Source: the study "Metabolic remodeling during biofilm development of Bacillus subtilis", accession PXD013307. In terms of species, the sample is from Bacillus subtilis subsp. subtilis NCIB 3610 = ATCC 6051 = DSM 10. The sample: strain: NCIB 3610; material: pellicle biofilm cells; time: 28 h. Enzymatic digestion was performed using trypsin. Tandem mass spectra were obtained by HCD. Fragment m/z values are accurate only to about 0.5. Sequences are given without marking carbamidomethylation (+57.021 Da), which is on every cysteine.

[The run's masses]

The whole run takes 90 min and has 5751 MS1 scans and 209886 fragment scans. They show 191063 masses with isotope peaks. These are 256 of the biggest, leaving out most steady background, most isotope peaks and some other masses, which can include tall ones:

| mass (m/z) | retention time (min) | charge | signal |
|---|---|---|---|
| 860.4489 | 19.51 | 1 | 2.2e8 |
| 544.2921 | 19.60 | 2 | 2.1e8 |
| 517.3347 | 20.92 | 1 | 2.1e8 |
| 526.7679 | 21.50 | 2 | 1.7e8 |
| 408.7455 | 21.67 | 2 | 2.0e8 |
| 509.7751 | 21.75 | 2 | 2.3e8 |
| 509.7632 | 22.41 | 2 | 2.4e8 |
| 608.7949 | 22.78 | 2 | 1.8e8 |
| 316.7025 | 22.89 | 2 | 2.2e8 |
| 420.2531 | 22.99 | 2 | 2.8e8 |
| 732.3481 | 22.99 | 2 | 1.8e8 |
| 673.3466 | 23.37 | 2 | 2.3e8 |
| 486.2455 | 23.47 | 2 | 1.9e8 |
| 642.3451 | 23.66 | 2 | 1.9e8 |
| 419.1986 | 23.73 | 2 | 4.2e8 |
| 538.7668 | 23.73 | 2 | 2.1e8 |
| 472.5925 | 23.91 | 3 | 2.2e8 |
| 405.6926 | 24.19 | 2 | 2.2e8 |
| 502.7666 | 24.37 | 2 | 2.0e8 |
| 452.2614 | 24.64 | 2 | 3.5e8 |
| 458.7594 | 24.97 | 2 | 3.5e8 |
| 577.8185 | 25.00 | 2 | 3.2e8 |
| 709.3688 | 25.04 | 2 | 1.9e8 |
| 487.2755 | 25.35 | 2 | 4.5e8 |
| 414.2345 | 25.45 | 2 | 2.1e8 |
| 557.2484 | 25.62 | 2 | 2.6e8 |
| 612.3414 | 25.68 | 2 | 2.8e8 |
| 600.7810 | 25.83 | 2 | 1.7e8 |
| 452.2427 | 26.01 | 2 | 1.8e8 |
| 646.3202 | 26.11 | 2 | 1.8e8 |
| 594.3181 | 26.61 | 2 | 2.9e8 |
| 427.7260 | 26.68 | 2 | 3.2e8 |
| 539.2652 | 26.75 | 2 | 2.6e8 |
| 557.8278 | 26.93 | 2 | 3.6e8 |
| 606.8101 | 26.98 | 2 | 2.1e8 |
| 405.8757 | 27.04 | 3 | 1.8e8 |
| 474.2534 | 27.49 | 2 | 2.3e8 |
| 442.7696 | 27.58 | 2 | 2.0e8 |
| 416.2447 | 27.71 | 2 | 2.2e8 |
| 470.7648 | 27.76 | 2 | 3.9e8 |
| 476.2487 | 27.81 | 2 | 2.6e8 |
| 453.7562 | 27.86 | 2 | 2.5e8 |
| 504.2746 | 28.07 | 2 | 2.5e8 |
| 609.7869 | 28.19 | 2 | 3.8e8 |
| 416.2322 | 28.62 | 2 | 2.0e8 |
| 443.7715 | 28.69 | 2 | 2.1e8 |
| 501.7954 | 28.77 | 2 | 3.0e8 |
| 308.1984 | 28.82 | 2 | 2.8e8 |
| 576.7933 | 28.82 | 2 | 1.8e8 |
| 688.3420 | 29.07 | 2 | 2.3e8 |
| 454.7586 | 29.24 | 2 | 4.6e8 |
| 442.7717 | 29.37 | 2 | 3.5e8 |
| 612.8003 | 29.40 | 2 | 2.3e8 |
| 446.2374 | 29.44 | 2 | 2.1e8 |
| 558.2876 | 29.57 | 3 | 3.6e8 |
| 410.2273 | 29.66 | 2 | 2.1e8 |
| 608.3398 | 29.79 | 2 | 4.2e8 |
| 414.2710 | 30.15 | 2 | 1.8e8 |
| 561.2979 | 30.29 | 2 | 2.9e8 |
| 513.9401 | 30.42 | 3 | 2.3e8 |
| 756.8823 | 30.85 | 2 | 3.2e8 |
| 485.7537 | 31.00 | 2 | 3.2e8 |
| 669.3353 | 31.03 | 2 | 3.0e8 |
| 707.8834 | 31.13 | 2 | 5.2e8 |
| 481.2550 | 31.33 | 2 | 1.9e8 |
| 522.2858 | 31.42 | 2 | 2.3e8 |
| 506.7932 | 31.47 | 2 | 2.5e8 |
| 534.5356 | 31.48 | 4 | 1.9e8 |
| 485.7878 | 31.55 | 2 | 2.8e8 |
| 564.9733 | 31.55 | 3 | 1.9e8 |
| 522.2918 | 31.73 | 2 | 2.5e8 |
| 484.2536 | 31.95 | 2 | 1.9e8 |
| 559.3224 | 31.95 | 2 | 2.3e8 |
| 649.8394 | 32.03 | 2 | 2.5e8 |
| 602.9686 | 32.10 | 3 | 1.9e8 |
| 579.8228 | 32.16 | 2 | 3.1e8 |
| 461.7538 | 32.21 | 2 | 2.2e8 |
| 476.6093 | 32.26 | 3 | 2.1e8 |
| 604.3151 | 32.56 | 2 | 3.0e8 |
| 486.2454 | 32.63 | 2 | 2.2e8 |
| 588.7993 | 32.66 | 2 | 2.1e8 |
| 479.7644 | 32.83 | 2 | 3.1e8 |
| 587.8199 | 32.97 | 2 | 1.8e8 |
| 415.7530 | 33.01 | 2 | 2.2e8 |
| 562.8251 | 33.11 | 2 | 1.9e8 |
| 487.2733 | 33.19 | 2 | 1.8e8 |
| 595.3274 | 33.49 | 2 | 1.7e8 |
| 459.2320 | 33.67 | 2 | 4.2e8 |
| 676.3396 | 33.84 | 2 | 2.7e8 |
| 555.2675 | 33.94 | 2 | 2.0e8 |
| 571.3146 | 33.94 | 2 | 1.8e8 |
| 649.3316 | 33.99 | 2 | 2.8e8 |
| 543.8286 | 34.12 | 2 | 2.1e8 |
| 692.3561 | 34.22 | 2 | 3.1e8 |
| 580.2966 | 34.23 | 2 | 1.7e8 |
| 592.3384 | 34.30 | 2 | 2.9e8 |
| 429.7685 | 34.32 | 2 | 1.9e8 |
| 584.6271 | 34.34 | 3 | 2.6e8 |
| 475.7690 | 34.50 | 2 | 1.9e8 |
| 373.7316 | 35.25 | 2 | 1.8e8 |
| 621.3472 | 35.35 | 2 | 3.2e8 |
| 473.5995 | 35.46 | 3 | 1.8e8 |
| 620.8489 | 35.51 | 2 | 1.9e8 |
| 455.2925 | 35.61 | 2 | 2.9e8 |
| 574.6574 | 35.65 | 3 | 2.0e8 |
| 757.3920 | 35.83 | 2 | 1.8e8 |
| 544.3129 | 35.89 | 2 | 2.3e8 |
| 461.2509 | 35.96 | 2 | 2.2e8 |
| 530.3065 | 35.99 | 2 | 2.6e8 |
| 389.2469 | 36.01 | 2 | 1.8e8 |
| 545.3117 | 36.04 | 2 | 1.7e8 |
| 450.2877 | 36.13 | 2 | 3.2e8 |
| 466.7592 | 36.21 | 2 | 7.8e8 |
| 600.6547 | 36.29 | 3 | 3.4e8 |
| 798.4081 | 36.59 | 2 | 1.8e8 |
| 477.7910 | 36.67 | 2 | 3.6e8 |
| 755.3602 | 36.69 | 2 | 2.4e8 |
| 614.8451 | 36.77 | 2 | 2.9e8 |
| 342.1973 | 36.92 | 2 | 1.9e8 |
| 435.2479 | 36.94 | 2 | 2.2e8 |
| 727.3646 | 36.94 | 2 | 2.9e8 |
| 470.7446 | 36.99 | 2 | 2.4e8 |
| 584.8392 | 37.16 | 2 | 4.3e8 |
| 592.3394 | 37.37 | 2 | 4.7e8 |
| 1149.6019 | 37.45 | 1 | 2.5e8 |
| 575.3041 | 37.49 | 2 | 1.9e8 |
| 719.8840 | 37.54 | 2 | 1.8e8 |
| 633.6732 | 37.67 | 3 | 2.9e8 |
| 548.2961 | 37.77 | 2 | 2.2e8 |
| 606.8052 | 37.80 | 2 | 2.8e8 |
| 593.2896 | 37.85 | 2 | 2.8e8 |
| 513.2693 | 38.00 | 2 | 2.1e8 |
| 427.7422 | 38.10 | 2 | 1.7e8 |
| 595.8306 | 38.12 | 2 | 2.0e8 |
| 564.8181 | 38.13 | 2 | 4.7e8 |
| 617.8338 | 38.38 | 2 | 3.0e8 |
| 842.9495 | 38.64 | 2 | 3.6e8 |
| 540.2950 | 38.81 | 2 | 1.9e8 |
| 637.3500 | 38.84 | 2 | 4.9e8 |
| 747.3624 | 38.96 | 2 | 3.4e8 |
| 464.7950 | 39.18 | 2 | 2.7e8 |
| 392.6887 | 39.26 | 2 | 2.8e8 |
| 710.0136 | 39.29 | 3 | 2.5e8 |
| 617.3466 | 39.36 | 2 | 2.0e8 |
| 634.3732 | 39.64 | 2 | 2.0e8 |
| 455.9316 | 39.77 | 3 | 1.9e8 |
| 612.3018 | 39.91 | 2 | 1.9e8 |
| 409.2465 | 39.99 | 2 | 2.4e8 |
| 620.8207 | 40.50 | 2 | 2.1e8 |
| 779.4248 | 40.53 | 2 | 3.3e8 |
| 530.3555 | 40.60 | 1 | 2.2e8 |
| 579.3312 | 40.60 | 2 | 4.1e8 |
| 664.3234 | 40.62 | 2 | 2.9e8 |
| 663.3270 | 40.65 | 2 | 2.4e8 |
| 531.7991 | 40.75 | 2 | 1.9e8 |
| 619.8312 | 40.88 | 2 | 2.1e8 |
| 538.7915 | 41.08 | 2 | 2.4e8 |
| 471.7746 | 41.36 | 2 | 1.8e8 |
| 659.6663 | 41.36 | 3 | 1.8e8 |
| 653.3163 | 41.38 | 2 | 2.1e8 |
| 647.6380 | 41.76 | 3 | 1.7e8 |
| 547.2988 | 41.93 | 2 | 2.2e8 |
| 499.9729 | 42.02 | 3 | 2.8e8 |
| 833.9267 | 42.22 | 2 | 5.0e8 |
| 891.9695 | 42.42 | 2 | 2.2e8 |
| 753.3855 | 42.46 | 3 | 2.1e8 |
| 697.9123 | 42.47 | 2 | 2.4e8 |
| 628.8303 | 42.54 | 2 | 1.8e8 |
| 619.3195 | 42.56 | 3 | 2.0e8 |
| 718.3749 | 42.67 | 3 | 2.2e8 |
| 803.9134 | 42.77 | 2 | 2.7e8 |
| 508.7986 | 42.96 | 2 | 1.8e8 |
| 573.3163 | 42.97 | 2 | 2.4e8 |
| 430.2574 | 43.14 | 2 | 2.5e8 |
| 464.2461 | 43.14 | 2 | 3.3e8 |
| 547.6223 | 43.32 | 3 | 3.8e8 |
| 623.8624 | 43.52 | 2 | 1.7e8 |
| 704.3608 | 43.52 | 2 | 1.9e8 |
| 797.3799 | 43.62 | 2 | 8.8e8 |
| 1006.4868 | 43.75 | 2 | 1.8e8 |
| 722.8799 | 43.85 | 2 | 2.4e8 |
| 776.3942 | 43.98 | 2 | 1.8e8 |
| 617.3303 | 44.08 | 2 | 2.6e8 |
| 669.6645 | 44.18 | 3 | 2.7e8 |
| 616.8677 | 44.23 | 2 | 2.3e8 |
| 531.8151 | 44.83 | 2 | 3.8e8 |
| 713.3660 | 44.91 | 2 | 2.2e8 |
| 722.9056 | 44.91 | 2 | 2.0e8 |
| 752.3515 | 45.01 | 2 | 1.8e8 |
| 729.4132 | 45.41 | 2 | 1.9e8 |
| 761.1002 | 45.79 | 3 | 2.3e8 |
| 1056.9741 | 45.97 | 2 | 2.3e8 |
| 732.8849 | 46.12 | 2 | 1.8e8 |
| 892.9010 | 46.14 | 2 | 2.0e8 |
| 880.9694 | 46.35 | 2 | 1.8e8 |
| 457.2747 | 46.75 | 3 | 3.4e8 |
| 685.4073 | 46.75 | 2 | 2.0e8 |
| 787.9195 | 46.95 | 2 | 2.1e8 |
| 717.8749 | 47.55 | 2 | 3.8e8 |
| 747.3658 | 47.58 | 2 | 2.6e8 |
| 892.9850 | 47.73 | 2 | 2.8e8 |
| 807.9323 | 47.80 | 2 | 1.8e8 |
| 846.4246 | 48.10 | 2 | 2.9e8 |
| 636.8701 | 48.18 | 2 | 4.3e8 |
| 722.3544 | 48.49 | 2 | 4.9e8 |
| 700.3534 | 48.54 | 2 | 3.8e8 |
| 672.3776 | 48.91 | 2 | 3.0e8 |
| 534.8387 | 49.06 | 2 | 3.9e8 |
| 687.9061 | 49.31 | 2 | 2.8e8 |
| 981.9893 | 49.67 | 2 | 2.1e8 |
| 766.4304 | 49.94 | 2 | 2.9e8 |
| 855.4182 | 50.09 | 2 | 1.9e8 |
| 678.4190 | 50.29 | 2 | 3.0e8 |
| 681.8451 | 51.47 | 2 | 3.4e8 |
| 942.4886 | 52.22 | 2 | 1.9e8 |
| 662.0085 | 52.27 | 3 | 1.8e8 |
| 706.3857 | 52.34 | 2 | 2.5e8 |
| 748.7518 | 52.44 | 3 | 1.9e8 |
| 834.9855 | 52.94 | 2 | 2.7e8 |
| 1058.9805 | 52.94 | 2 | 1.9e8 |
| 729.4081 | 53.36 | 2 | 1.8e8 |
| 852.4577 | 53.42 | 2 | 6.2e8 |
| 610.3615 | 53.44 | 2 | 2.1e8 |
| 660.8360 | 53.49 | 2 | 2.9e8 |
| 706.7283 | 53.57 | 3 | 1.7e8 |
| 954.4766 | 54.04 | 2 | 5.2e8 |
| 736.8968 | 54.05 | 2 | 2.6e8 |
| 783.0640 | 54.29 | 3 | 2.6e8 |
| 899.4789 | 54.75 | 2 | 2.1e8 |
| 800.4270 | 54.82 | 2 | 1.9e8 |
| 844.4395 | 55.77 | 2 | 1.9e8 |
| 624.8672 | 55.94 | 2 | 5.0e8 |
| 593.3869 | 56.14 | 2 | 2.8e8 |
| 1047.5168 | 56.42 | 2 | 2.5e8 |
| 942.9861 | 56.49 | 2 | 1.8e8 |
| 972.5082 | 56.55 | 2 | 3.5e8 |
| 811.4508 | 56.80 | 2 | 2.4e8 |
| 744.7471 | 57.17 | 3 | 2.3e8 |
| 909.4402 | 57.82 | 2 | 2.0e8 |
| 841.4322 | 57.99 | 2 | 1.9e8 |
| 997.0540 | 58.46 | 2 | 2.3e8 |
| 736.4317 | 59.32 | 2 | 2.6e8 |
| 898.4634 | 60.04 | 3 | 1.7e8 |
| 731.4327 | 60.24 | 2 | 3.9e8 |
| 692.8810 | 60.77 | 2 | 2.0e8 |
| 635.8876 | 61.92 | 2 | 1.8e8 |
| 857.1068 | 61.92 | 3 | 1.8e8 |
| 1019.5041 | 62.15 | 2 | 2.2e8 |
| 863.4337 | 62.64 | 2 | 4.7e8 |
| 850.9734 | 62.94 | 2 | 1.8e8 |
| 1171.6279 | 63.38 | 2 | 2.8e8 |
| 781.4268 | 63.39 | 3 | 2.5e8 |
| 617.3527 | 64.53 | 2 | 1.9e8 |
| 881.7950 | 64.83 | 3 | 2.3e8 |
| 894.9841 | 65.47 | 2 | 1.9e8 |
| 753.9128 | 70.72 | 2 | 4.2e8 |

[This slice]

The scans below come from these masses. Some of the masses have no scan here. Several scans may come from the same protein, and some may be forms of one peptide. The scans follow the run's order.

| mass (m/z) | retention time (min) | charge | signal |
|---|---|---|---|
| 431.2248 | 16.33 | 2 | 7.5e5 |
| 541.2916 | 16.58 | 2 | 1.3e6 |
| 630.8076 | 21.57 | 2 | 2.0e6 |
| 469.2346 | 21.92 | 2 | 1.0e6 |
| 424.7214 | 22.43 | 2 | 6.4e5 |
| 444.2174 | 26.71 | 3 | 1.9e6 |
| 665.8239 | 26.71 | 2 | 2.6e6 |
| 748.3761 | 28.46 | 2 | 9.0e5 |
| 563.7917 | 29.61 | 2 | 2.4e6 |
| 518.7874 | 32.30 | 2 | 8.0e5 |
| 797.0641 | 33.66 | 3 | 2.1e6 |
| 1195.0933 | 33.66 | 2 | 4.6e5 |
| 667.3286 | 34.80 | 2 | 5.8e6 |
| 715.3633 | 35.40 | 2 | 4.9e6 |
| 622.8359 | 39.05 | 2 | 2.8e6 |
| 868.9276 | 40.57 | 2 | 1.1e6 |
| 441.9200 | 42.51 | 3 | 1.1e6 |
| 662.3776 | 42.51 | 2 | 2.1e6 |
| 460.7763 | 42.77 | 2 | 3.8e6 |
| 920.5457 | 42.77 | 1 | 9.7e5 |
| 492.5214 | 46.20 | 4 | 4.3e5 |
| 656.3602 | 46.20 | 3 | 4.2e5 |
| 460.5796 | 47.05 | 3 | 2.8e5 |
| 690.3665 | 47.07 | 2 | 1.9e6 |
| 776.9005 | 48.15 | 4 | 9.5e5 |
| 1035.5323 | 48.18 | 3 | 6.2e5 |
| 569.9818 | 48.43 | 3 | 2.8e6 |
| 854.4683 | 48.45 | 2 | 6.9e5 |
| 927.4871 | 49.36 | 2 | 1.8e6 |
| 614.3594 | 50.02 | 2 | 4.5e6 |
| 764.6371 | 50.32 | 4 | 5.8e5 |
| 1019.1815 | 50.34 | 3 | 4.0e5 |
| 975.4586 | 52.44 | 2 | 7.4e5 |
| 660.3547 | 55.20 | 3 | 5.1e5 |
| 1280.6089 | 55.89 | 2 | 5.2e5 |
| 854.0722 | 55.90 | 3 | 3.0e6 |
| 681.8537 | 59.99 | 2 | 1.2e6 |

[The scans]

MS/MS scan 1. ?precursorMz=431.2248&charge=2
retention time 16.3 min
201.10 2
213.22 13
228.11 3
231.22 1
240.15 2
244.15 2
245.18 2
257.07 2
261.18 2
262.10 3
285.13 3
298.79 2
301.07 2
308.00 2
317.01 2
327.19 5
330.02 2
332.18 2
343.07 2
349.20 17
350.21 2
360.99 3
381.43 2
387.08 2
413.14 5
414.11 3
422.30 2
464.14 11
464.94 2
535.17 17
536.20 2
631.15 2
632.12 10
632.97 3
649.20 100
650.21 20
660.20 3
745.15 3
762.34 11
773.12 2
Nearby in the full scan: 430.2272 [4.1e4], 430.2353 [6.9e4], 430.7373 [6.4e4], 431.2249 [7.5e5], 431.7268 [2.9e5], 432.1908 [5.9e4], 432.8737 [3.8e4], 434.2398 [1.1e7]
Annotation: 213.22 [b2] | 245.18 [y2-NH3] | 262.10 [y2] | 327.19 [b3] | 349.20 [y3] | 350.21 [y3 M+1] | 422.30 [parent-H2O++] | 464.14 [y4] | 535.17 [y5] | 536.20 [y5 M+1] | 631.15 [y6-H2O] | 649.20 [y6] | 650.21 [y6 M+1] | 762.34 [y7]
Interpretation: VINADSSR
Conf.: confident, 99%

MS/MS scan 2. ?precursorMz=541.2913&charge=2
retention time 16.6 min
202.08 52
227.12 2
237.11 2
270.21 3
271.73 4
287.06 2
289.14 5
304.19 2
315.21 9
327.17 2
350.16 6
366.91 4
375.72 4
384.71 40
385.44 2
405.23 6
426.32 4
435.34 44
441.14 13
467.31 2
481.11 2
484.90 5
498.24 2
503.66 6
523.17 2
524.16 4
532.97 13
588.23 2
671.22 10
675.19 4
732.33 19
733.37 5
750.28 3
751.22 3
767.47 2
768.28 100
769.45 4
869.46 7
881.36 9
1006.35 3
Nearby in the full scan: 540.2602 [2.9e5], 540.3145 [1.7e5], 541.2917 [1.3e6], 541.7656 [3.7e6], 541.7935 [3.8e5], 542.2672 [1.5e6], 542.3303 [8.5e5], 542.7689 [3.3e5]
Annotation: 289.14 [y2] | 350.16 [b3] | 435.34 [y8++] | 484.90 [y9++] | 532.97 [parent-NH3++] | 675.19 [y6] | 732.33 [y7] | 733.37 [y7 M+1] | 869.46 [y8]
Interpretation: IVHGSAVENR
Conf.: confident, 99%

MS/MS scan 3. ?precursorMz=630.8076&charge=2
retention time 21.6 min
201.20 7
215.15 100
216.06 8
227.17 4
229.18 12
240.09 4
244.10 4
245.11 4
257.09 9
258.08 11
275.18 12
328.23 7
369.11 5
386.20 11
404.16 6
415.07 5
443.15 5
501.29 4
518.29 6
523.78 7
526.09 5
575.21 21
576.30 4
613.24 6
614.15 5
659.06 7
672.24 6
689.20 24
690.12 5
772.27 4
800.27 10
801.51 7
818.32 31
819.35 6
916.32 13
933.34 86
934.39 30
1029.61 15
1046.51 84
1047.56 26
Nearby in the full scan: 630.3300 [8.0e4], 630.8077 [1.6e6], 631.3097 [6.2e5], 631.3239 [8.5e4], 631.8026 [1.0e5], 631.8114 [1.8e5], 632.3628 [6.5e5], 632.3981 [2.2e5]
Annotation: 215.15 [b2] | 257.09 [y2-H2O] | 258.08 [y2-NH3] | 275.18 [y2] | 328.23 [b3] | 386.20 [y3-H2O] | 404.16 [y3] | 443.15 [b4] | 501.29 [y4-NH3] | 518.29 [y4] | 523.78 [y9++] | 575.21 [y5] | 576.30 [y5 M+1] | 672.24 [y6-NH3] | 689.20 [y6] | 690.12 [y6 M+1] | 800.27 [y7-H2O] | 818.32 [y7] | 819.35 [y7 M+1] | 916.32 [y8-NH3] | 933.34 [y8] | 934.39 [y8 M+1] | 1046.51 [y9] | 1047.56 [y9 M+1]
Interpretation: TLIDENGNEQK
Conf.: confident, 99%

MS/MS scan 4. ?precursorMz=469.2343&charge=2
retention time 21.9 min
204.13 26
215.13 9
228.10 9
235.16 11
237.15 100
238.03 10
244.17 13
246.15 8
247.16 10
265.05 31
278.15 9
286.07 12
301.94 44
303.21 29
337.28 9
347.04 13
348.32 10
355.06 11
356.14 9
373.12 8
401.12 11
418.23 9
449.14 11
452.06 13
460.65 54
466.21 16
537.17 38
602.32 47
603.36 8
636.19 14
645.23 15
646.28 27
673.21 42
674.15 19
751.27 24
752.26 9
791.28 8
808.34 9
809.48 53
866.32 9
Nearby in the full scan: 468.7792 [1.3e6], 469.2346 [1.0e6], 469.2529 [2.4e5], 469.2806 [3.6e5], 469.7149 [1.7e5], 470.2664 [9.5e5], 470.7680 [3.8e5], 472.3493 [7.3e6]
Annotation: 204.13 [y2] | 286.07 [y3-NH3] | 301.94 [b3] | 303.21 [y3] | 373.12 [a4] | 401.12 [b4] | 449.14 [y4-NH3] | 466.21 [y4] | 537.17 [y5] | 636.19 [y6] | 751.27 [y7] | 752.26 [y7 M+1] | 791.28 [b8] | 866.32 [y8]
Interpretation: ADDVAYVGK
Conf.: confident, 99%

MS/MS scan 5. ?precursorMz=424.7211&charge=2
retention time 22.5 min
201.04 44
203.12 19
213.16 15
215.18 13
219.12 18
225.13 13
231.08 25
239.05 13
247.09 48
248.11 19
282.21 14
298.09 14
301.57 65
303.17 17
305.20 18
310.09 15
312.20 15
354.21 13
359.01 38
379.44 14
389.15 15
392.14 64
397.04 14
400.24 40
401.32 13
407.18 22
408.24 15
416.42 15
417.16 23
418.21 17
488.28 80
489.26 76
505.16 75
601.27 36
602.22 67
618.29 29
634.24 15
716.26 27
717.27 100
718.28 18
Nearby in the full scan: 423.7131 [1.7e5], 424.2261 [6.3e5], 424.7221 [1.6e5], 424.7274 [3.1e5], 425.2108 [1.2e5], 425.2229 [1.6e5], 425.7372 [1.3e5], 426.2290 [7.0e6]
Annotation: 203.12 [a2] | 231.08 [b2 or y2-NH3] | 248.11 [y2] | 305.20 [y3] | 392.14 [y4] | 505.16 [y5] | 601.27 [b6] | 618.29 [y6]
Interpretation: DDIISGTK
Conf.: fairly confident, 95%

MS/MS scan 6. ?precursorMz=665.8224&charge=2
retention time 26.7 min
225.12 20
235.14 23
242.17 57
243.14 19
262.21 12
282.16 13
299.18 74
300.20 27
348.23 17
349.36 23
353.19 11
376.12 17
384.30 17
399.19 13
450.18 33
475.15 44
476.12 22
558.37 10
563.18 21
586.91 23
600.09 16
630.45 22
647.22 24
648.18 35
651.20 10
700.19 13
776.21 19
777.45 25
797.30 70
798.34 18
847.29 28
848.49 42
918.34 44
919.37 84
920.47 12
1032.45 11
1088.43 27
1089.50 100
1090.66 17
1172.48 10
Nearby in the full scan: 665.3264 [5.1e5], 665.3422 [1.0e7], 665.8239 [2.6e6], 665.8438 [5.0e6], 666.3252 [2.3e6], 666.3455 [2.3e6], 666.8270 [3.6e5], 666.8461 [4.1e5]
Annotation: 262.21 [y2] | 399.19 [y7++] | 450.18 [y4] | 558.37 [y11++] | 563.18 [y5] | 586.91 [y12++] | 630.45 [y13++] | 700.19 [y6] | 797.30 [y7] | 798.34 [y7 M+1] | 1172.48 [y12]
Interpretation: ASGGGGFPHLTSDK
Conf.: confident, 99%

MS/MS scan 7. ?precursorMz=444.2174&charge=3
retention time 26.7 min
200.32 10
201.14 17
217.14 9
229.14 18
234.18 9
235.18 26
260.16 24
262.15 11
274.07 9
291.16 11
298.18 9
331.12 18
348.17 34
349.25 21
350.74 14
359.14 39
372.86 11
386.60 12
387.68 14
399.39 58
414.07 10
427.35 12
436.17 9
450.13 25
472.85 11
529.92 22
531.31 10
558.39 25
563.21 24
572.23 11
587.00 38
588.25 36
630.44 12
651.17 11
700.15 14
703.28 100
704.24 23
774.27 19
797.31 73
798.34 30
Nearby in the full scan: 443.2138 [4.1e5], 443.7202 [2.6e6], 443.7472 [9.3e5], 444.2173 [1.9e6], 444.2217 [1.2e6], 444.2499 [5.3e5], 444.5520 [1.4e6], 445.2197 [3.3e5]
Same neutral mass as scan 6, at another charge and at about the same time. Shared peaks include that scan's y4, y5, y6, y7, y7++, y11++, y12++ and y13++.
Annotation: 262.15 [y2] | 331.12 [y3-H2O] | 350.74 [y6++] | 399.39 [y7++] | 450.13 [y4] | 472.85 [y8++] | 529.92 [y10++] | 558.39 [y11++] | 563.21 [y5] | 587.00 [y12++] | 630.44 [y13++] | 700.15 [y6] | 797.31 [y7] | 798.34 [y7 M+1]
Interpretation: ASGGGGFPHLTSDK
Conf.: confident, 99%

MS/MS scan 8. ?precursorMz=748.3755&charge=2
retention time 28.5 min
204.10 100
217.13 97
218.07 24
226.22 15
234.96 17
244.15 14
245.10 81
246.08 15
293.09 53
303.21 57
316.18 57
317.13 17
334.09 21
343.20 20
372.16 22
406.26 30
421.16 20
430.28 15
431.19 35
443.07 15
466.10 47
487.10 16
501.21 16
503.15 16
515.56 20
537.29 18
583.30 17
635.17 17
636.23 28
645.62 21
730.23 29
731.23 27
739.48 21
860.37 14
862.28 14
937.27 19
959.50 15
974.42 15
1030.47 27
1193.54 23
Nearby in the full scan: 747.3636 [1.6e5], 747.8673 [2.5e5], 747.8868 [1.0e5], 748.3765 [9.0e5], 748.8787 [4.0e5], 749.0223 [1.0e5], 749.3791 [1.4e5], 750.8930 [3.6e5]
Compared with scan 4, this peptide measures about 558.28 Da heavier. The peaks in common include that scan's y2, y3, y4, y5 and y6. Moved by the same mass: that scan's b3 to 860.37 (b8 here), b4 to 959.50 (b9 here).
Annotation: 204.10 [y2] | 217.13 [a2] | 245.10 [b2] | 303.21 [y3] | 316.18 [b3] | 431.19 [b4] | 466.10 [y4] | 537.29 [y5] | 636.23 [y6] | 739.48 [parent-H2O++] | 860.37 [b8] | 959.50 [b9] | 1030.47 [b10] | 1193.54 [b11]
Interpretation: PFADKADDVAYVGK
Conf.: confident, 99%

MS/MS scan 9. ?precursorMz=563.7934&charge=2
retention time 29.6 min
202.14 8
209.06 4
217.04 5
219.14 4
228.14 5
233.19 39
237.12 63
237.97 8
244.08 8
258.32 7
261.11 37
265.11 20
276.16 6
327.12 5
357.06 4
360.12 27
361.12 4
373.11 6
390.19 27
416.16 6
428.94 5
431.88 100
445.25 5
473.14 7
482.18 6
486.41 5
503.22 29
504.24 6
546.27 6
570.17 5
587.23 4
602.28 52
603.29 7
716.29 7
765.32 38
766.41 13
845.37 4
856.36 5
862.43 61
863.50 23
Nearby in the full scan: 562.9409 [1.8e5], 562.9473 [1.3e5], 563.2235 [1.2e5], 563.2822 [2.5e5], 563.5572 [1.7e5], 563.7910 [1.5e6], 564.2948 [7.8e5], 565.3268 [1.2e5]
Annotation: 237.12 [a2] | 265.11 [b2] | 276.16 [y2] | 373.11 [y3-NH3] | 390.19 [y3] | 431.88 [y7++] | 503.22 [y4] | 504.24 [y4 M+1] | 602.28 [y5] | 603.29 [y5 M+1] | 765.32 [y6] | 766.41 [y6 M+1] | 845.37 [y7-NH3] | 862.43 [y7] | 863.50 [y7 M+1]
Interpretation: YTPYVINEK
Conf.: confident, 99%

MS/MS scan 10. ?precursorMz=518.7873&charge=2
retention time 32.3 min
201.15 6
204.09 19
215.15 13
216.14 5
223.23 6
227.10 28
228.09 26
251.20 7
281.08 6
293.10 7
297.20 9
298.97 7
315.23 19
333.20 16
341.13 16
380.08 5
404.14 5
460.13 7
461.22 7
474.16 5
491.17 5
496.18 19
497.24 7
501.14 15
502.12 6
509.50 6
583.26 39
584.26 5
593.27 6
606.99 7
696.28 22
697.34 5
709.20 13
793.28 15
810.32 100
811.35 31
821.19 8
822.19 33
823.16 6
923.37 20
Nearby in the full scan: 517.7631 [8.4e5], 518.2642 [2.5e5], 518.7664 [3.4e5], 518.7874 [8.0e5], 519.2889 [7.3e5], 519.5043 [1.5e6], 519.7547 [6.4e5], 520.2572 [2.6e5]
Annotation: 204.09 [y2] | 227.10 [b2] | 333.20 [y3] | 341.13 [b3] | 496.18 [y4] | 497.24 [y4 M+1] | 583.26 [y5] | 584.26 [y5 M+1] | 696.28 [y6] | 697.34 [y6 M+1] | 793.28 [y7-NH3] | 810.32 [y7] | 811.35 [y7 M+1] | 923.37 [y8]
Interpretation: IINLSYEGK
Conf.: confident, 99%

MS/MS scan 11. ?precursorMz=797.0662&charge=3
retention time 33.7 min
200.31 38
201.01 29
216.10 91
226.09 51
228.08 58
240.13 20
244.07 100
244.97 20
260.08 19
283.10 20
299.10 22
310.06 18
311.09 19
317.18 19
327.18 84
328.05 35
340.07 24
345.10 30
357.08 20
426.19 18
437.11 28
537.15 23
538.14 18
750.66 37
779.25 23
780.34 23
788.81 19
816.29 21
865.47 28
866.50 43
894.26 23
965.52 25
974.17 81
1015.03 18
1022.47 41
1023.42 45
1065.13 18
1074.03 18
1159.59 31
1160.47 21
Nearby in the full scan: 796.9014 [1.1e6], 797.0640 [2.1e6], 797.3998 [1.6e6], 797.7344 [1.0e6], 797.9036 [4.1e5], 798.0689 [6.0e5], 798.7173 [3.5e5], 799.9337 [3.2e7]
Annotation: 216.10 [a2] | 226.09 [b2-H2O] | 244.07 [b2] | 317.18 [a3] | 327.18 [b3-H2O] | 340.07 [y5++] | 345.10 [b3] | 426.19 [b4-H2O] | 437.11 [y3] | 780.34 [y6] | 1022.47 [y8] | 1023.42 [y17++] | 1074.03 [y18++] | 1159.59 [y9] | 1160.47 [y9 M+1]
Interpretation: NETVTNTIQQTHQNTLEYVR
Conf.: fairly confident, 90%

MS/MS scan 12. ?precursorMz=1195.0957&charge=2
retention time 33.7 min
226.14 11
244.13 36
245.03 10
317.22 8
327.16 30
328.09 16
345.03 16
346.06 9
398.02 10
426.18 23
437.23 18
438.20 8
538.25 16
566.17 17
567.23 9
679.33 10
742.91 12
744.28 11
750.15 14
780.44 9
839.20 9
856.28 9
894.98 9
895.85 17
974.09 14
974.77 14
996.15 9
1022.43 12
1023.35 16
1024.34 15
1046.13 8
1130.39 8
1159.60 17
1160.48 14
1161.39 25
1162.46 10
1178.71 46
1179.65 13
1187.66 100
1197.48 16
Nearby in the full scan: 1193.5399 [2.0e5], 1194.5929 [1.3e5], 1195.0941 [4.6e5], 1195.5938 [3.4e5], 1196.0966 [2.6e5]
The same neutral mass as scan 11, at another charge and at about the same time. Shared peaks include scan 11's b2, b3, y3, y6, y8 and y9.
Annotation: 226.14 [b2-H2O] | 244.13 [b2] | 317.22 [a3] | 327.16 [b3-H2O] | 345.03 [b3] | 426.18 [b4-H2O] | 437.23 [y3] | 566.17 [y4] | 567.23 [y4 M+1] | 679.33 [y5] | 780.44 [y6] | 856.28 [b8-NH3] | 1022.43 [y8] | 1159.60 [y9] | 1160.48 [y9 M+1]
Interpretation: NETVTNTIQQTHQNTLEYVR
Conf.: fairly confident, 90%

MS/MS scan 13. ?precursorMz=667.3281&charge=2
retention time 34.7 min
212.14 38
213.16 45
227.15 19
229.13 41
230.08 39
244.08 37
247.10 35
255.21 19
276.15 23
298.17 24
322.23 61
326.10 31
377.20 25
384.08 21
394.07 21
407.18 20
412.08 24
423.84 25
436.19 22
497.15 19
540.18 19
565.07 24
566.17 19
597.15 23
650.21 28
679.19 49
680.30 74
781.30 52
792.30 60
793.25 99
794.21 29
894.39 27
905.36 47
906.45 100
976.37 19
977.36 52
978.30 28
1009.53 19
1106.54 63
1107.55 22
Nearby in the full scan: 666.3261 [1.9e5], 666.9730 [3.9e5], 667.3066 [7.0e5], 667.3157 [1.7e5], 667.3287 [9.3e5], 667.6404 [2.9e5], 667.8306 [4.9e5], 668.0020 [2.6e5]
Annotation: 322.23 [y2] | 412.08 [b5-NH3] | 436.19 [y3] | 565.07 [y4] | 679.19 [y5] | 792.30 [y6] | 905.36 [y7] | 976.37 [y8]
Interpretation: GGDQALLNENFR
Conf.: confident, 99%

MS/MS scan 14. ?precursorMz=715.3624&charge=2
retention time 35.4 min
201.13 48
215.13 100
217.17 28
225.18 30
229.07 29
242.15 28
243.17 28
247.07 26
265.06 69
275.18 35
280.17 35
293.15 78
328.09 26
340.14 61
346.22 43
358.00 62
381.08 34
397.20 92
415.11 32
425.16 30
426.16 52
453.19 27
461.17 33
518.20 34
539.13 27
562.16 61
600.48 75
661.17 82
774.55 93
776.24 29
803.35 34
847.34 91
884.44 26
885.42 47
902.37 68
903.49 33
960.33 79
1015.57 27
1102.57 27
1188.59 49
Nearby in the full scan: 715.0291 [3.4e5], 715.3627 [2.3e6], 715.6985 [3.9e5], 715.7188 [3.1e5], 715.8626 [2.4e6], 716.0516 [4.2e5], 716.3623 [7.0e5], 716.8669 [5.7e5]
Annotation: 275.18 [y2] | 328.09 [b3] | 346.22 [y3] | 397.20 [b4-H2O] | 415.11 [b4] | 461.17 [y4] | 562.16 [y5] | 600.48 [y11++] | 661.17 [y6] | 774.55 [y7] | 884.44 [y8-H2O] | 902.37 [y8] | 903.49 [y8 M+1] | 1015.57 [y9] | 1102.57 [y10]
Interpretation: DDPSIQIVTDAQK
Conf.: confident, 99%

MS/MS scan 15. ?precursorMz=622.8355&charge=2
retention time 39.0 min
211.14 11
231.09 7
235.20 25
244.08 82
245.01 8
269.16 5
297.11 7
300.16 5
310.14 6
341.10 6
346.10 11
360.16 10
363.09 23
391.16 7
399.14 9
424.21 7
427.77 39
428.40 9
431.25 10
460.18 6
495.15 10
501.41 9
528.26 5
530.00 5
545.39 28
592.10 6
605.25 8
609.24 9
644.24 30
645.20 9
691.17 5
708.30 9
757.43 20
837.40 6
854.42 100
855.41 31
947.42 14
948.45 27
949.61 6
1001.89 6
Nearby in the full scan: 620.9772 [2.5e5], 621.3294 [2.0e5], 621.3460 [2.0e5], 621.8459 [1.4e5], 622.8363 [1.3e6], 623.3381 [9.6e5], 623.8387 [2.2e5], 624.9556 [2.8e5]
Annotation: 244.08 [b3] | 360.16 [y3] | 363.09 [a4] | 391.16 [b4] | 427.77 [y8++] | 431.25 [y4] | 460.18 [a5] | 501.41 [y9++] | 528.26 [y5-NH3] | 545.39 [y5] | 644.24 [y6] | 645.20 [y6 M+1] | 757.43 [y7] | 837.40 [y8-NH3] | 854.42 [y8] | 855.41 [y8 M+1]
Interpretation: GADFPIVNANVK
Conf.: confident, 99%

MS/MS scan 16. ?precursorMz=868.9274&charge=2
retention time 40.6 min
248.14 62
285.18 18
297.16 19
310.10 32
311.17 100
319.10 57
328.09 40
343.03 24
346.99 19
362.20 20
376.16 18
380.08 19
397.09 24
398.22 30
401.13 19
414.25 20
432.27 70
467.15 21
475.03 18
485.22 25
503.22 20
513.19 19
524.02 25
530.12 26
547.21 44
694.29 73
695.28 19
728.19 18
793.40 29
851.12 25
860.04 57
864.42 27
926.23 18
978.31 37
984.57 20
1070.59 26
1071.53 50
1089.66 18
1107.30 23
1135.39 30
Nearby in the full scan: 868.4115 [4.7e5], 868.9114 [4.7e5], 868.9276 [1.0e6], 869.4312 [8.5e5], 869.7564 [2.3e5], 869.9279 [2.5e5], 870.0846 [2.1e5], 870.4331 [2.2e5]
Annotation: 248.14 [y2] | 310.10 [b3-H2O] | 319.10 [y3] | 328.09 [b3] | 397.09 [b4-H2O] | 398.22 [b4-NH3] | 414.25 [y4-H2O] | 432.27 [y4] | 485.22 [b5-NH3] | 530.12 [y5-NH3] | 547.21 [y5] | 694.29 [y6] | 695.28 [y6 M+1] | 793.40 [y7] | 860.04 [parent-H2O++] | 864.42 [y8] | 926.23 [b10-H2O] | 978.31 [y9]
Interpretation: QAQSSGAENAVFDLATK
Conf.: confident, 99%

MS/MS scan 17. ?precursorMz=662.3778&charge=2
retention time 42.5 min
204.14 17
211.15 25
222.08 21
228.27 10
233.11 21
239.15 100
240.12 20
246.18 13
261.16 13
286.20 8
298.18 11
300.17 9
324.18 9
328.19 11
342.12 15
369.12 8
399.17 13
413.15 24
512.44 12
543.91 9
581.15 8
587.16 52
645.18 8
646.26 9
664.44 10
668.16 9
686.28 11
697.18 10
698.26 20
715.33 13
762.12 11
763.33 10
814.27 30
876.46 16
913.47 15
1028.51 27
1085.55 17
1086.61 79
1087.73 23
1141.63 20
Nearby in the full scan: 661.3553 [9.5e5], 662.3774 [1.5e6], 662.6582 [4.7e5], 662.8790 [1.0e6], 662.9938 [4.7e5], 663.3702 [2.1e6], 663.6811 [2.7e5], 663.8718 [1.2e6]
Annotation: 211.15 [a2] | 239.15 [b2] | 1085.55 [y10]
Interpretation: THPIISVMNALK
Conf.: tentative, 60%

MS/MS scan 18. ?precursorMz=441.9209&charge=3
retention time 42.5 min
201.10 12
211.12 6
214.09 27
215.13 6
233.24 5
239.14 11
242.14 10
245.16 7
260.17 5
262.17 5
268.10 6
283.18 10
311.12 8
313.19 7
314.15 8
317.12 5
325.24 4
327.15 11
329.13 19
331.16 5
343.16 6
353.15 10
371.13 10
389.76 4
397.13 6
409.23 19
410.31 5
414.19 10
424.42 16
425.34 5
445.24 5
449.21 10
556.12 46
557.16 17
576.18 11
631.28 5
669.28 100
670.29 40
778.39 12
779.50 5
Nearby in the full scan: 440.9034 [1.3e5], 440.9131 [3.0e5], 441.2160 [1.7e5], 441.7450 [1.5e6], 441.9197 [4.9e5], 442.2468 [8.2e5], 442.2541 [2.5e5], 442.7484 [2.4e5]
Annotation: 211.12 [a2] | 239.14 [b2] | 242.14 [y2-H2O] | 260.17 [y2] | 313.19 [y3-H2O] | 314.15 [y3-NH3] | 325.24 [b6++] | 331.16 [y3] | 445.24 [y4] | 449.21 [b4] | 576.18 [y5] | 631.28 [b6-H2O]
Interpretation: THPIISVMNALK
Conf.: fairly confident, 90%

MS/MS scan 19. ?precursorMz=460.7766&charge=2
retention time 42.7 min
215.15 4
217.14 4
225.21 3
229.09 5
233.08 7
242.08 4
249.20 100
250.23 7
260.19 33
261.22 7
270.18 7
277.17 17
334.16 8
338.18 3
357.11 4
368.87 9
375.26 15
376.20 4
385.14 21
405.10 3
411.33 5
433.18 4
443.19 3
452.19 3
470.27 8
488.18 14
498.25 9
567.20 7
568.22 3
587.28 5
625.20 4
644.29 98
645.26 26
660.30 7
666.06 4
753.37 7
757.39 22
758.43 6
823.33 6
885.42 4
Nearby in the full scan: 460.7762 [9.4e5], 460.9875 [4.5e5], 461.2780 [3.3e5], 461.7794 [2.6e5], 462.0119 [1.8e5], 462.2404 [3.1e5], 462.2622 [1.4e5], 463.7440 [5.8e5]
Annotation: 242.08 [y2-H2O] | 249.20 [a2] | 260.19 [y2] | 277.17 [b2] | 334.16 [b3] | 357.11 [y3-H2O] | 375.26 [y3] | 376.20 [y3 M+1] | 433.18 [b4] | 470.27 [y4-H2O] | 488.18 [y4] | 587.28 [y5] | 644.29 [y6] | 645.26 [y6 M+1] | 757.39 [y7] | 758.43 [y7 M+1]
Interpretation: YLGVIDLK
Conf.: confident, 99%

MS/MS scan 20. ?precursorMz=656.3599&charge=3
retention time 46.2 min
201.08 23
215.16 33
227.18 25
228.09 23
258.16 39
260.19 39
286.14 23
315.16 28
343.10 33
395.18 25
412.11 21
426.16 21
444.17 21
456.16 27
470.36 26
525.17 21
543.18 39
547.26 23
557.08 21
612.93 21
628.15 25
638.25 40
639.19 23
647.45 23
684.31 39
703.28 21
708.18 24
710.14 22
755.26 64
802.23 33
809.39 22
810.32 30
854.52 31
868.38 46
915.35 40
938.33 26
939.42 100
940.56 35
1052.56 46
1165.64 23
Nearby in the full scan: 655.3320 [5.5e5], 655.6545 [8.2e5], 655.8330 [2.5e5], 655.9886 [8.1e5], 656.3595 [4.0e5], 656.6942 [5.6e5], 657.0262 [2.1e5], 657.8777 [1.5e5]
Annotation: 260.19 [b2] | 470.36 [y9++] | 547.26 [y5] | 612.93 [y18+++] | 684.31 [y6] | 703.28 [b7] | 755.26 [y7] | 802.23 [b8] | 854.52 [y17++] | 868.38 [y8] | 915.35 [b9] | 939.42 [y9] | 940.56 [y9 M+1] | 1052.56 [y10] | 1165.64 [y11]
Interpretation: MKAEGADVIIALAHTGIEK
Conf.: confident, 99%

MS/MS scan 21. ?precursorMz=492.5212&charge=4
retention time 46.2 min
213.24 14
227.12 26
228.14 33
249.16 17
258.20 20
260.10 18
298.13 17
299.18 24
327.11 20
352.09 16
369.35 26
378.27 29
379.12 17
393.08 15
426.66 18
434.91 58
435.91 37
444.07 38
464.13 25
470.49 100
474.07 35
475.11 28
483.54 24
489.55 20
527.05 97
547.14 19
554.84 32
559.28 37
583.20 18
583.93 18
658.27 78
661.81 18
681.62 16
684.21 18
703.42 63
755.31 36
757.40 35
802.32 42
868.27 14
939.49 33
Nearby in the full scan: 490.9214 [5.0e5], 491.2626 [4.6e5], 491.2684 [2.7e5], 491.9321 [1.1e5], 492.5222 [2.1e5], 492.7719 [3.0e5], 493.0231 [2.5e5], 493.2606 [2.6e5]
Same neutral mass as scan 20, in a different charge state and at about the same time. The peaks in common include scan 20's b7, b8, y5, y6, y7, y8, y9 and y9++.
Annotation: 258.20 [y2-H2O] | 260.10 [b2] | 352.09 [b7++] | 378.27 [y7++] | 434.91 [y8++] | 470.49 [y9++] | 527.05 [y10++ or b16+++] | 547.14 [y5] | 583.20 [y11++] | 684.21 [y6] | 703.42 [b7] | 755.31 [y7] | 802.32 [b8] | 868.27 [y8] | 939.49 [y9]
Interpretation: MKAEGADVIIALAHTGIEK
Conf.: confident, 99%

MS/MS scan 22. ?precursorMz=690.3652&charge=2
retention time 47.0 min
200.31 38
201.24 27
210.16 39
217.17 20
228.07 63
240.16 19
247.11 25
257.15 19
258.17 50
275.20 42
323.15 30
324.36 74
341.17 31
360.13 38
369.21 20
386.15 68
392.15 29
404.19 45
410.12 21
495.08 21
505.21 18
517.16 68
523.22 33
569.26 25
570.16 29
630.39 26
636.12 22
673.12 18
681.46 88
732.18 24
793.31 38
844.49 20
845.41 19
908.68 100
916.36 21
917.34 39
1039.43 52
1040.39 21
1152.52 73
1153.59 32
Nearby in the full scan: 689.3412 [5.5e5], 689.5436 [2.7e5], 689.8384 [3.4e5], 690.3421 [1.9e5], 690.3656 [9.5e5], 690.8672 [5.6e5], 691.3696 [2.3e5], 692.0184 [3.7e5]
Annotation: 210.16 [b2-H2O] | 228.07 [b2] | 257.15 [y2-H2O] | 275.20 [y2] | 323.15 [b3-H2O] | 341.17 [b3] | 386.15 [y3-H2O] | 404.19 [y3] | 517.16 [y4] | 569.26 [b5-H2O] | 570.16 [b5-NH3] | 630.39 [y5] | 681.46 [parent-H2O++] | 793.31 [y6] | 1039.43 [y8] | 1040.39 [y8 M+1] | 1152.52 [y9] | 1153.59 [y9 M+1]
Interpretation: QVLMDYIIEQK
Conf.: confident, 99%

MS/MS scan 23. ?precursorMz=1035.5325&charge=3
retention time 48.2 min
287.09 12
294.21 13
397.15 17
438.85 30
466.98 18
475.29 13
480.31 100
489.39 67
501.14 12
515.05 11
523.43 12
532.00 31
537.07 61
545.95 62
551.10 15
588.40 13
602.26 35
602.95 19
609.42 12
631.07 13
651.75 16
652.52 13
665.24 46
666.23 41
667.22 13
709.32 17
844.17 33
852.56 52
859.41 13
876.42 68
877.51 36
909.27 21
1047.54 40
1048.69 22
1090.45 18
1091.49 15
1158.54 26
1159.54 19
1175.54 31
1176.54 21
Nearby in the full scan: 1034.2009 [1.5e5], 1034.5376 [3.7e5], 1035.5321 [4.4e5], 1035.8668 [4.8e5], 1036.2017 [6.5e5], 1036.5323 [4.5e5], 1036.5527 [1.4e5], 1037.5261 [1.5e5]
Annotation: 294.21 [b2] | 438.85 [b7++ or y8++] | 480.31 [y4] | 489.39 [b8++] | 545.95 [b9++] | 551.10 [b4] | 588.40 [y11++] | 602.26 [b10++] | 651.75 [b11++] | 665.24 [b5] | 709.32 [b12++] | 844.17 [y16++] | 852.56 [b15++] | 859.41 [y8-NH3 or b7-NH3] | 876.42 [y8] | 877.51 [y8 M+1] | 909.27 [b16++] | 1047.54 [y10] | 1048.69 [y10 M+1] | 1090.45 [b9] | 1091.49 [b9 M+1] | 1158.54 [y11-NH3] | 1159.54 [y11-NH3 M+1] | 1175.54 [y11] | 1176.54 [y11 M+1]
Interpretation: HREQNPNTLLVDNGDLIQGNPLGEYAVK
Conf.: confident, 99%

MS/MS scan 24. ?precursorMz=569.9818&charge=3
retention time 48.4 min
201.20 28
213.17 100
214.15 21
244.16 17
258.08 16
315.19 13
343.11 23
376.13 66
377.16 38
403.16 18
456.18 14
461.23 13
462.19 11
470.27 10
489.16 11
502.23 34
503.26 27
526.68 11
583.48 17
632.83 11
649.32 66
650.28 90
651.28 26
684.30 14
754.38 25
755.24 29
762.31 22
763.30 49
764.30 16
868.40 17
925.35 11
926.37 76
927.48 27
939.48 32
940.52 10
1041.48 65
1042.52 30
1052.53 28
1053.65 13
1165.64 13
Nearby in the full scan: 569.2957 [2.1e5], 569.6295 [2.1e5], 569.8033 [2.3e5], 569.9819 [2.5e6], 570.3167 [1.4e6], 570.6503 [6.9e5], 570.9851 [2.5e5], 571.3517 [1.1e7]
Against scan 21, the neutral mass is about 259.13 Da lighter. The peaks in common include that scan's y6, y7, y8, y9, y9++ and y11++.
Annotation: 258.08 [b3] | 376.13 [b8-H2O++] | 470.27 [y9++] | 526.68 [y10++] | 583.48 [y11++] | 632.83 [y12++] | 684.30 [y6] | 754.38 [y15++] | 755.24 [y7] | 868.40 [y8] | 939.48 [y9] | 940.52 [y9 M+1] | 1052.53 [y10] | 1053.65 [y10 M+1] | 1165.64 [y11]
Interpretation: AEGADVIIALAHTGIEK
Conf.: confident, 99%

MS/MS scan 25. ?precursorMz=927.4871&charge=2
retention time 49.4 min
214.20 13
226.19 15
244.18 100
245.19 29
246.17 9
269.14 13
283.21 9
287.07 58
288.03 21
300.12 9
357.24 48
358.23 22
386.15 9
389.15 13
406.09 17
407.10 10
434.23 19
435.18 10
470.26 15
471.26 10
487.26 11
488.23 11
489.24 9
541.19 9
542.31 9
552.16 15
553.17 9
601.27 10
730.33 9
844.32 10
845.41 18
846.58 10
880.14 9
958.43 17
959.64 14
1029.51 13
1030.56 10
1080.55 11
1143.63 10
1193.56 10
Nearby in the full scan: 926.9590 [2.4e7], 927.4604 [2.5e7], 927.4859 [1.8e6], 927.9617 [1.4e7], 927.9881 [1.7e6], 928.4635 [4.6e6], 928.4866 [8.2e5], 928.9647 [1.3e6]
Annotation: 214.20 [b2] | 386.15 [b4] | 470.26 [y4-NH3] | 487.26 [y4]
Interpretation: NVGDLYLYDNTVQIVK
Conf.: fairly confident, 90%

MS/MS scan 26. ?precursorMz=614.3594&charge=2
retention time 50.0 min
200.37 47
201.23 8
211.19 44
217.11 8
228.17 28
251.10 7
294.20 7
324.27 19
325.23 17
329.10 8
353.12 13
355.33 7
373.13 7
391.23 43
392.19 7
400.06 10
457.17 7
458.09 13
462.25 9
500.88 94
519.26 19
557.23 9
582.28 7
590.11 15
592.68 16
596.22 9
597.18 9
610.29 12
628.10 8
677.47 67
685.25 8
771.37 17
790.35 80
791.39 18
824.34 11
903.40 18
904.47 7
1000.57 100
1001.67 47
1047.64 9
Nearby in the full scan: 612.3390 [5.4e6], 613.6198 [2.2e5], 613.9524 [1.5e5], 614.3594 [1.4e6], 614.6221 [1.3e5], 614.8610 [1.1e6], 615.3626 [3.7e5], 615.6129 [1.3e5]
Annotation: 211.19 [b2-NH3] | 228.17 [b2] | 294.20 [y2] | 373.13 [y3-H2O] | 391.23 [y3] | 392.19 [y3 M+1] | 462.25 [y4] | 500.88 [y10++] | 519.26 [y5] | 557.23 [y11++] | 677.47 [y7] | 790.35 [y8] | 791.39 [y8 M+1] | 903.40 [y9] | 904.47 [y9 M+1] | 1000.57 [y10] | 1001.67 [y10 M+1]
Interpretation: NLPILSAGAPFK
Conf.: confident, 99%

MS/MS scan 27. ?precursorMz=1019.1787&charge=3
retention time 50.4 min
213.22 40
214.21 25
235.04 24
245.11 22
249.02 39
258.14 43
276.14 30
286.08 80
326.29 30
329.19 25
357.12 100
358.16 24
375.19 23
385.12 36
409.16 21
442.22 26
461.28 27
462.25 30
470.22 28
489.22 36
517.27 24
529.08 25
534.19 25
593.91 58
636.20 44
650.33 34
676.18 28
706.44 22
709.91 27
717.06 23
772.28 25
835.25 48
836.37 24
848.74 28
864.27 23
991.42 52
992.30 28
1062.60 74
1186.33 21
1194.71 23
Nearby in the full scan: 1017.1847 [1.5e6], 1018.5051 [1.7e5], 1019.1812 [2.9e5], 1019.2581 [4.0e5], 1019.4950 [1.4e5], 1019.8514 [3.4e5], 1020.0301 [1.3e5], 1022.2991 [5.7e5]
Annotation: 245.11 [y4++] | 258.14 [a3] | 276.14 [y2] | 286.08 [b3] | 329.19 [a4] | 357.12 [b4] | 375.19 [y3] | 442.22 [a5] | 470.22 [b5] | 489.22 [y4] | 593.91 [b12++] | 636.20 [y5] | 650.33 [b13++] | 772.28 [b15++] | 835.25 [y7] | 836.37 [y7 M+1] | 864.27 [b9] | 991.42 [y9] | 992.30 [y9 M+1] | 1062.60 [y10]
Interpretation: GIDAIISGHQHGLFPSAEYAGVAQFNVEK
Conf.: confident, 99%

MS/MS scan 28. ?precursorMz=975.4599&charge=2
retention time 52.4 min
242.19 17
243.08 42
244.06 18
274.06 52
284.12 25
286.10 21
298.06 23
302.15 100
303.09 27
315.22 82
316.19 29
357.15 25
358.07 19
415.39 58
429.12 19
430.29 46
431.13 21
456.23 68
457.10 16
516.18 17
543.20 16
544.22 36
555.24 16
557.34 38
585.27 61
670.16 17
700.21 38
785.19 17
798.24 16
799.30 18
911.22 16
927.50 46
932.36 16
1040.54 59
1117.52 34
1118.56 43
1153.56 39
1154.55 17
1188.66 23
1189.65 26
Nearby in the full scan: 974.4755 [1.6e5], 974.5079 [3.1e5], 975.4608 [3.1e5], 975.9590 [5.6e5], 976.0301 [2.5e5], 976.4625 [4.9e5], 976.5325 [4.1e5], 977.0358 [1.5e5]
Annotation: 274.06 [a2] | 284.12 [b2-H2O] | 302.15 [b2] | 315.22 [y3] | 415.39 [b3] | 430.29 [y4] | 516.18 [a4] | 543.20 [y5] | 544.22 [b4] | 932.36 [y8] | 1117.52 [y10] | 1188.66 [y11]
Interpretation: DWLEMSAGQFNQIDPAK
Conf.: confident, 99%

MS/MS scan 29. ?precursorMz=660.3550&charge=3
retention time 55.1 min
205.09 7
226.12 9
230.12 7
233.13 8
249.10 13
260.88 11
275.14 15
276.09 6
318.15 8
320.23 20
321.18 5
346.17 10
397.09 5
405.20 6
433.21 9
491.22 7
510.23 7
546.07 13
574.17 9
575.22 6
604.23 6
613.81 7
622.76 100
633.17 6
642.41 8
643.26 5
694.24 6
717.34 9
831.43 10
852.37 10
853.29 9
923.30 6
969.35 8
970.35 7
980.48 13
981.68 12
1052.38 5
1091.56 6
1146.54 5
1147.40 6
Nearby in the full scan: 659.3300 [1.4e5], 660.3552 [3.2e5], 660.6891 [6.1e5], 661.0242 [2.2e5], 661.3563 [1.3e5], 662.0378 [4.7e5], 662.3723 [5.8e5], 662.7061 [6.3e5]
Annotation: 275.14 [y2] | 320.23 [b3] | 433.21 [b4] | 574.17 [y9++] | 622.76 [y10++] | 1146.54 [y9]
Interpretation: VGYIGFVPPQIMTWDKK
Conf.: fairly confident, 90%

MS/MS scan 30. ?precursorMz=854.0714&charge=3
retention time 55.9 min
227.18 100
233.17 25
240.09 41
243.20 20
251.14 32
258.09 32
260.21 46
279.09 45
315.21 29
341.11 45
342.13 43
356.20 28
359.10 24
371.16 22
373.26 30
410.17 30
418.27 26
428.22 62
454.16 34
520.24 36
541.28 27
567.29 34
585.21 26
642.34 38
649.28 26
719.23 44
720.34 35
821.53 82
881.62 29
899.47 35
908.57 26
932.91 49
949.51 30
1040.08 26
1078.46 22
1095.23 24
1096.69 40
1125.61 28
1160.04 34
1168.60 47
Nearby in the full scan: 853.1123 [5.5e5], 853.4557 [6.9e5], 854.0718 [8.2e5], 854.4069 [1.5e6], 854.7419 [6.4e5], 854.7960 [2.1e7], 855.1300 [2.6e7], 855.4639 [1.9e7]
Annotation: 243.20 [y2-NH3] | 251.14 [a2] | 260.21 [y2] | 279.09 [b2] | 418.27 [y4] | 908.57 [y8] | 1078.46 [y10]
Interpretation: YDAGTLGNHEFNYGLDFLDGTIK
Conf.: tentative, 60%

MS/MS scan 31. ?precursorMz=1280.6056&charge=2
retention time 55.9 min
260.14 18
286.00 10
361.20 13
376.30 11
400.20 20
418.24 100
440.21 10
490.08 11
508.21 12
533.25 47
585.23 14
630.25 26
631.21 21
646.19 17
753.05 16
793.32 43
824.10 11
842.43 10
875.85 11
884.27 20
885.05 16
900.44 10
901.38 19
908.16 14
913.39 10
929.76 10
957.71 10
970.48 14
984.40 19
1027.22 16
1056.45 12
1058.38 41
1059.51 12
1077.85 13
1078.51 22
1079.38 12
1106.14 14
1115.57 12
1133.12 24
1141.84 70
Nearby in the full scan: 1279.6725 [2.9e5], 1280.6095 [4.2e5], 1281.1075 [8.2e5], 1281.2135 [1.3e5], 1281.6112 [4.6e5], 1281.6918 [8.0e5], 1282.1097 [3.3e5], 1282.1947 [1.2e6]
Annotation: 260.14 [y2] | 361.20 [y3] | 400.20 [y4-H2O] | 418.24 [y4] | 490.08 [b5-H2O] | 508.21 [b5] | 533.25 [y5] | 646.19 [y6] | 793.32 [y7] | 901.38 [a9] | 970.48 [y17++] | 1027.22 [y18++] | 1058.38 [b10] | 1059.51 [b10 M+1] | 1078.51 [y10] | 1079.38 [y10 M+1] | 1106.14 [y20++] | 1141.84 [y21++]
Interpretation: YDAGTLGNHEFNYGLDFLDGTIK
Conf.: confident, 99%

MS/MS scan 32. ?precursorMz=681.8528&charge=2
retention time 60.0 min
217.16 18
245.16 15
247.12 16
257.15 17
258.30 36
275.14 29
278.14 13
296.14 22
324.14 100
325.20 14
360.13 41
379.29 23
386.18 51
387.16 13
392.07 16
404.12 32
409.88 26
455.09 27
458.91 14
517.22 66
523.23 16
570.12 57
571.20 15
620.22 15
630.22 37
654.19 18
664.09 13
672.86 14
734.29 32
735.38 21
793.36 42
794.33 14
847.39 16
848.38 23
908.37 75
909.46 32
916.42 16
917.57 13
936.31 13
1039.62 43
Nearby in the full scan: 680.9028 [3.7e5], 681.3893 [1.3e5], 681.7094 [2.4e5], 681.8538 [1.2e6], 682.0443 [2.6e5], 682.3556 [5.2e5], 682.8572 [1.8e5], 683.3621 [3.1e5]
Relative to scan 22, this peptide measures about 17.02 Da lighter. Recurring here: scan 22's y2, y3, y4, y5, y6 and y8. Shifted by that mass: that scan's b3 to 324.14.
Annotation: 257.15 [y2-H2O] | 275.14 [y2] | 296.14 [a3] | 324.14 [b3] | 404.12 [y3] | 455.09 [b4] | 517.22 [y4] | 570.12 [b5] | 571.20 [b5 M+1] | 630.22 [y5] | 672.86 [parent-H2O++] | 793.36 [y6] | 794.33 [y6 M+1] | 908.37 [y7] | 909.46 [y7 M+1] | 1039.62 [y8]
Interpretation: [Gln->pyro-Glu]-QVLMDYIIEQK
Conf.: confident, 99%

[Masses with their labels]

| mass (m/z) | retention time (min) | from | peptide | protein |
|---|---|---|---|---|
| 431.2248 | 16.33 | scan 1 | VINADSSR | yfkN |
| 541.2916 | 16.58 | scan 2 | IVHGSAVENR | yfkN |
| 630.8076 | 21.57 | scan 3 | TLIDENGNEQK | yfkN |
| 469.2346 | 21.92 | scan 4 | ADDVAYVGK | yfkN |
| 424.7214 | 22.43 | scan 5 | DDIISGTK | yfkN |
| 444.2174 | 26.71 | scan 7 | ASGGGGFPHLTSDK | yfkN |
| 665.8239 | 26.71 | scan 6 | ASGGGGFPHLTSDK | yfkN |
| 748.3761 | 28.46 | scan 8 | PFADKADDVAYVGK | yfkN |
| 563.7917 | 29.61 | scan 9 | YTPYVINEK | yfkN |
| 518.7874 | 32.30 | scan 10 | IINLSYEGK | yfkN |
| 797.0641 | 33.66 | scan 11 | NETVTNTIQQTHQNTLEYVR | yfkN |
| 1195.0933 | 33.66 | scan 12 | NETVTNTIQQTHQNTLEYVR | yfkN |
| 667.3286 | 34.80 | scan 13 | GGDQALLNENFR | yfkN |
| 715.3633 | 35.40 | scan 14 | DDPSIQIVTDAQK | yfkN |
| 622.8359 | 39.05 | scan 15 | GADFPIVNANVK | yfkN |
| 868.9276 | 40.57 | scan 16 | QAQSSGAENAVFDLATK | yfkN |
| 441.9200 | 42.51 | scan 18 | THPIISVMNALK | yfkN |
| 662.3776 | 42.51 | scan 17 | THPIISVMNALK (uncertain) | yfkN, if the peptide is right |
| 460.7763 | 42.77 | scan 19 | YLGVIDLK | yfkN |
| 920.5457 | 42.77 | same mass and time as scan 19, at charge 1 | YLGVIDLK | yfkN |
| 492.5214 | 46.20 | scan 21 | MKAEGADVIIALAHTGIEK | yfkN |
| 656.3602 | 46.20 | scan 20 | MKAEGADVIIALAHTGIEK | yfkN |
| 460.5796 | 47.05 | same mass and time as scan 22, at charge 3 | QVLMDYIIEQK | yfkN |
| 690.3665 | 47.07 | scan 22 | QVLMDYIIEQK | yfkN |
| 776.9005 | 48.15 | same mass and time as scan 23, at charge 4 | HREQNPNTLLVDNGDLIQGNPLGEYAVK | yfkN |
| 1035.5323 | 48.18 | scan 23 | HREQNPNTLLVDNGDLIQGNPLGEYAVK | yfkN |
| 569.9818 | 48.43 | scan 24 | AEGADVIIALAHTGIEK | yfkN |
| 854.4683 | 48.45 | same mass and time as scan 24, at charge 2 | AEGADVIIALAHTGIEK | yfkN |
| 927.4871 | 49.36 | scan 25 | NVGDLYLYDNTVQIVK | yfkN |
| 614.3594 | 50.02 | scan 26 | NLPILSAGAPFK | yfkN |
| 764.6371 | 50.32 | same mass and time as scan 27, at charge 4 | GIDAIISGHQHGLFPSAEYAGVAQFNVEK | yfkN |
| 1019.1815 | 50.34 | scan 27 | GIDAIISGHQHGLFPSAEYAGVAQFNVEK | yfkN |
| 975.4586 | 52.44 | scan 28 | DWLEMSAGQFNQIDPAK | yfkN |
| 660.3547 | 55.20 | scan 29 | VGYIGFVPPQIMTWDKK | yfkN |
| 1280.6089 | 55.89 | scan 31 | YDAGTLGNHEFNYGLDFLDGTIK | yfkN |
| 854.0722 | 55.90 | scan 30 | YDAGTLGNHEFNYGLDFLDGTIK (uncertain) | yfkN, if the peptide is right |
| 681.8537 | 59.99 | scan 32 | [Gln->pyro-Glu]-QVLMDYIIEQK | yfkN |

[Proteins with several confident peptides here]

- Scans 1, 2, 3, 4, 5, 6, 7, 8, 9, 10, 11, 12, 13, 14, 15, 16, 18, 19, 20, 21, 22, 23, 24, 25, 26, 27, 28, 29, 31 and 32: 26 peptides of Trifunctional nucleotide phosphoesterase protein YfkN (yfkN, O34313). These scans cover residues 83-110, 114-168, 176-195, 198-214, 236-271, 274-302, 319-326, 354-373, 392-404, 418-429, 451-466, 474-502, 530-546, 563-597 and 627-640 of its 1462 residues. Scans 17 and 30 may belong here too.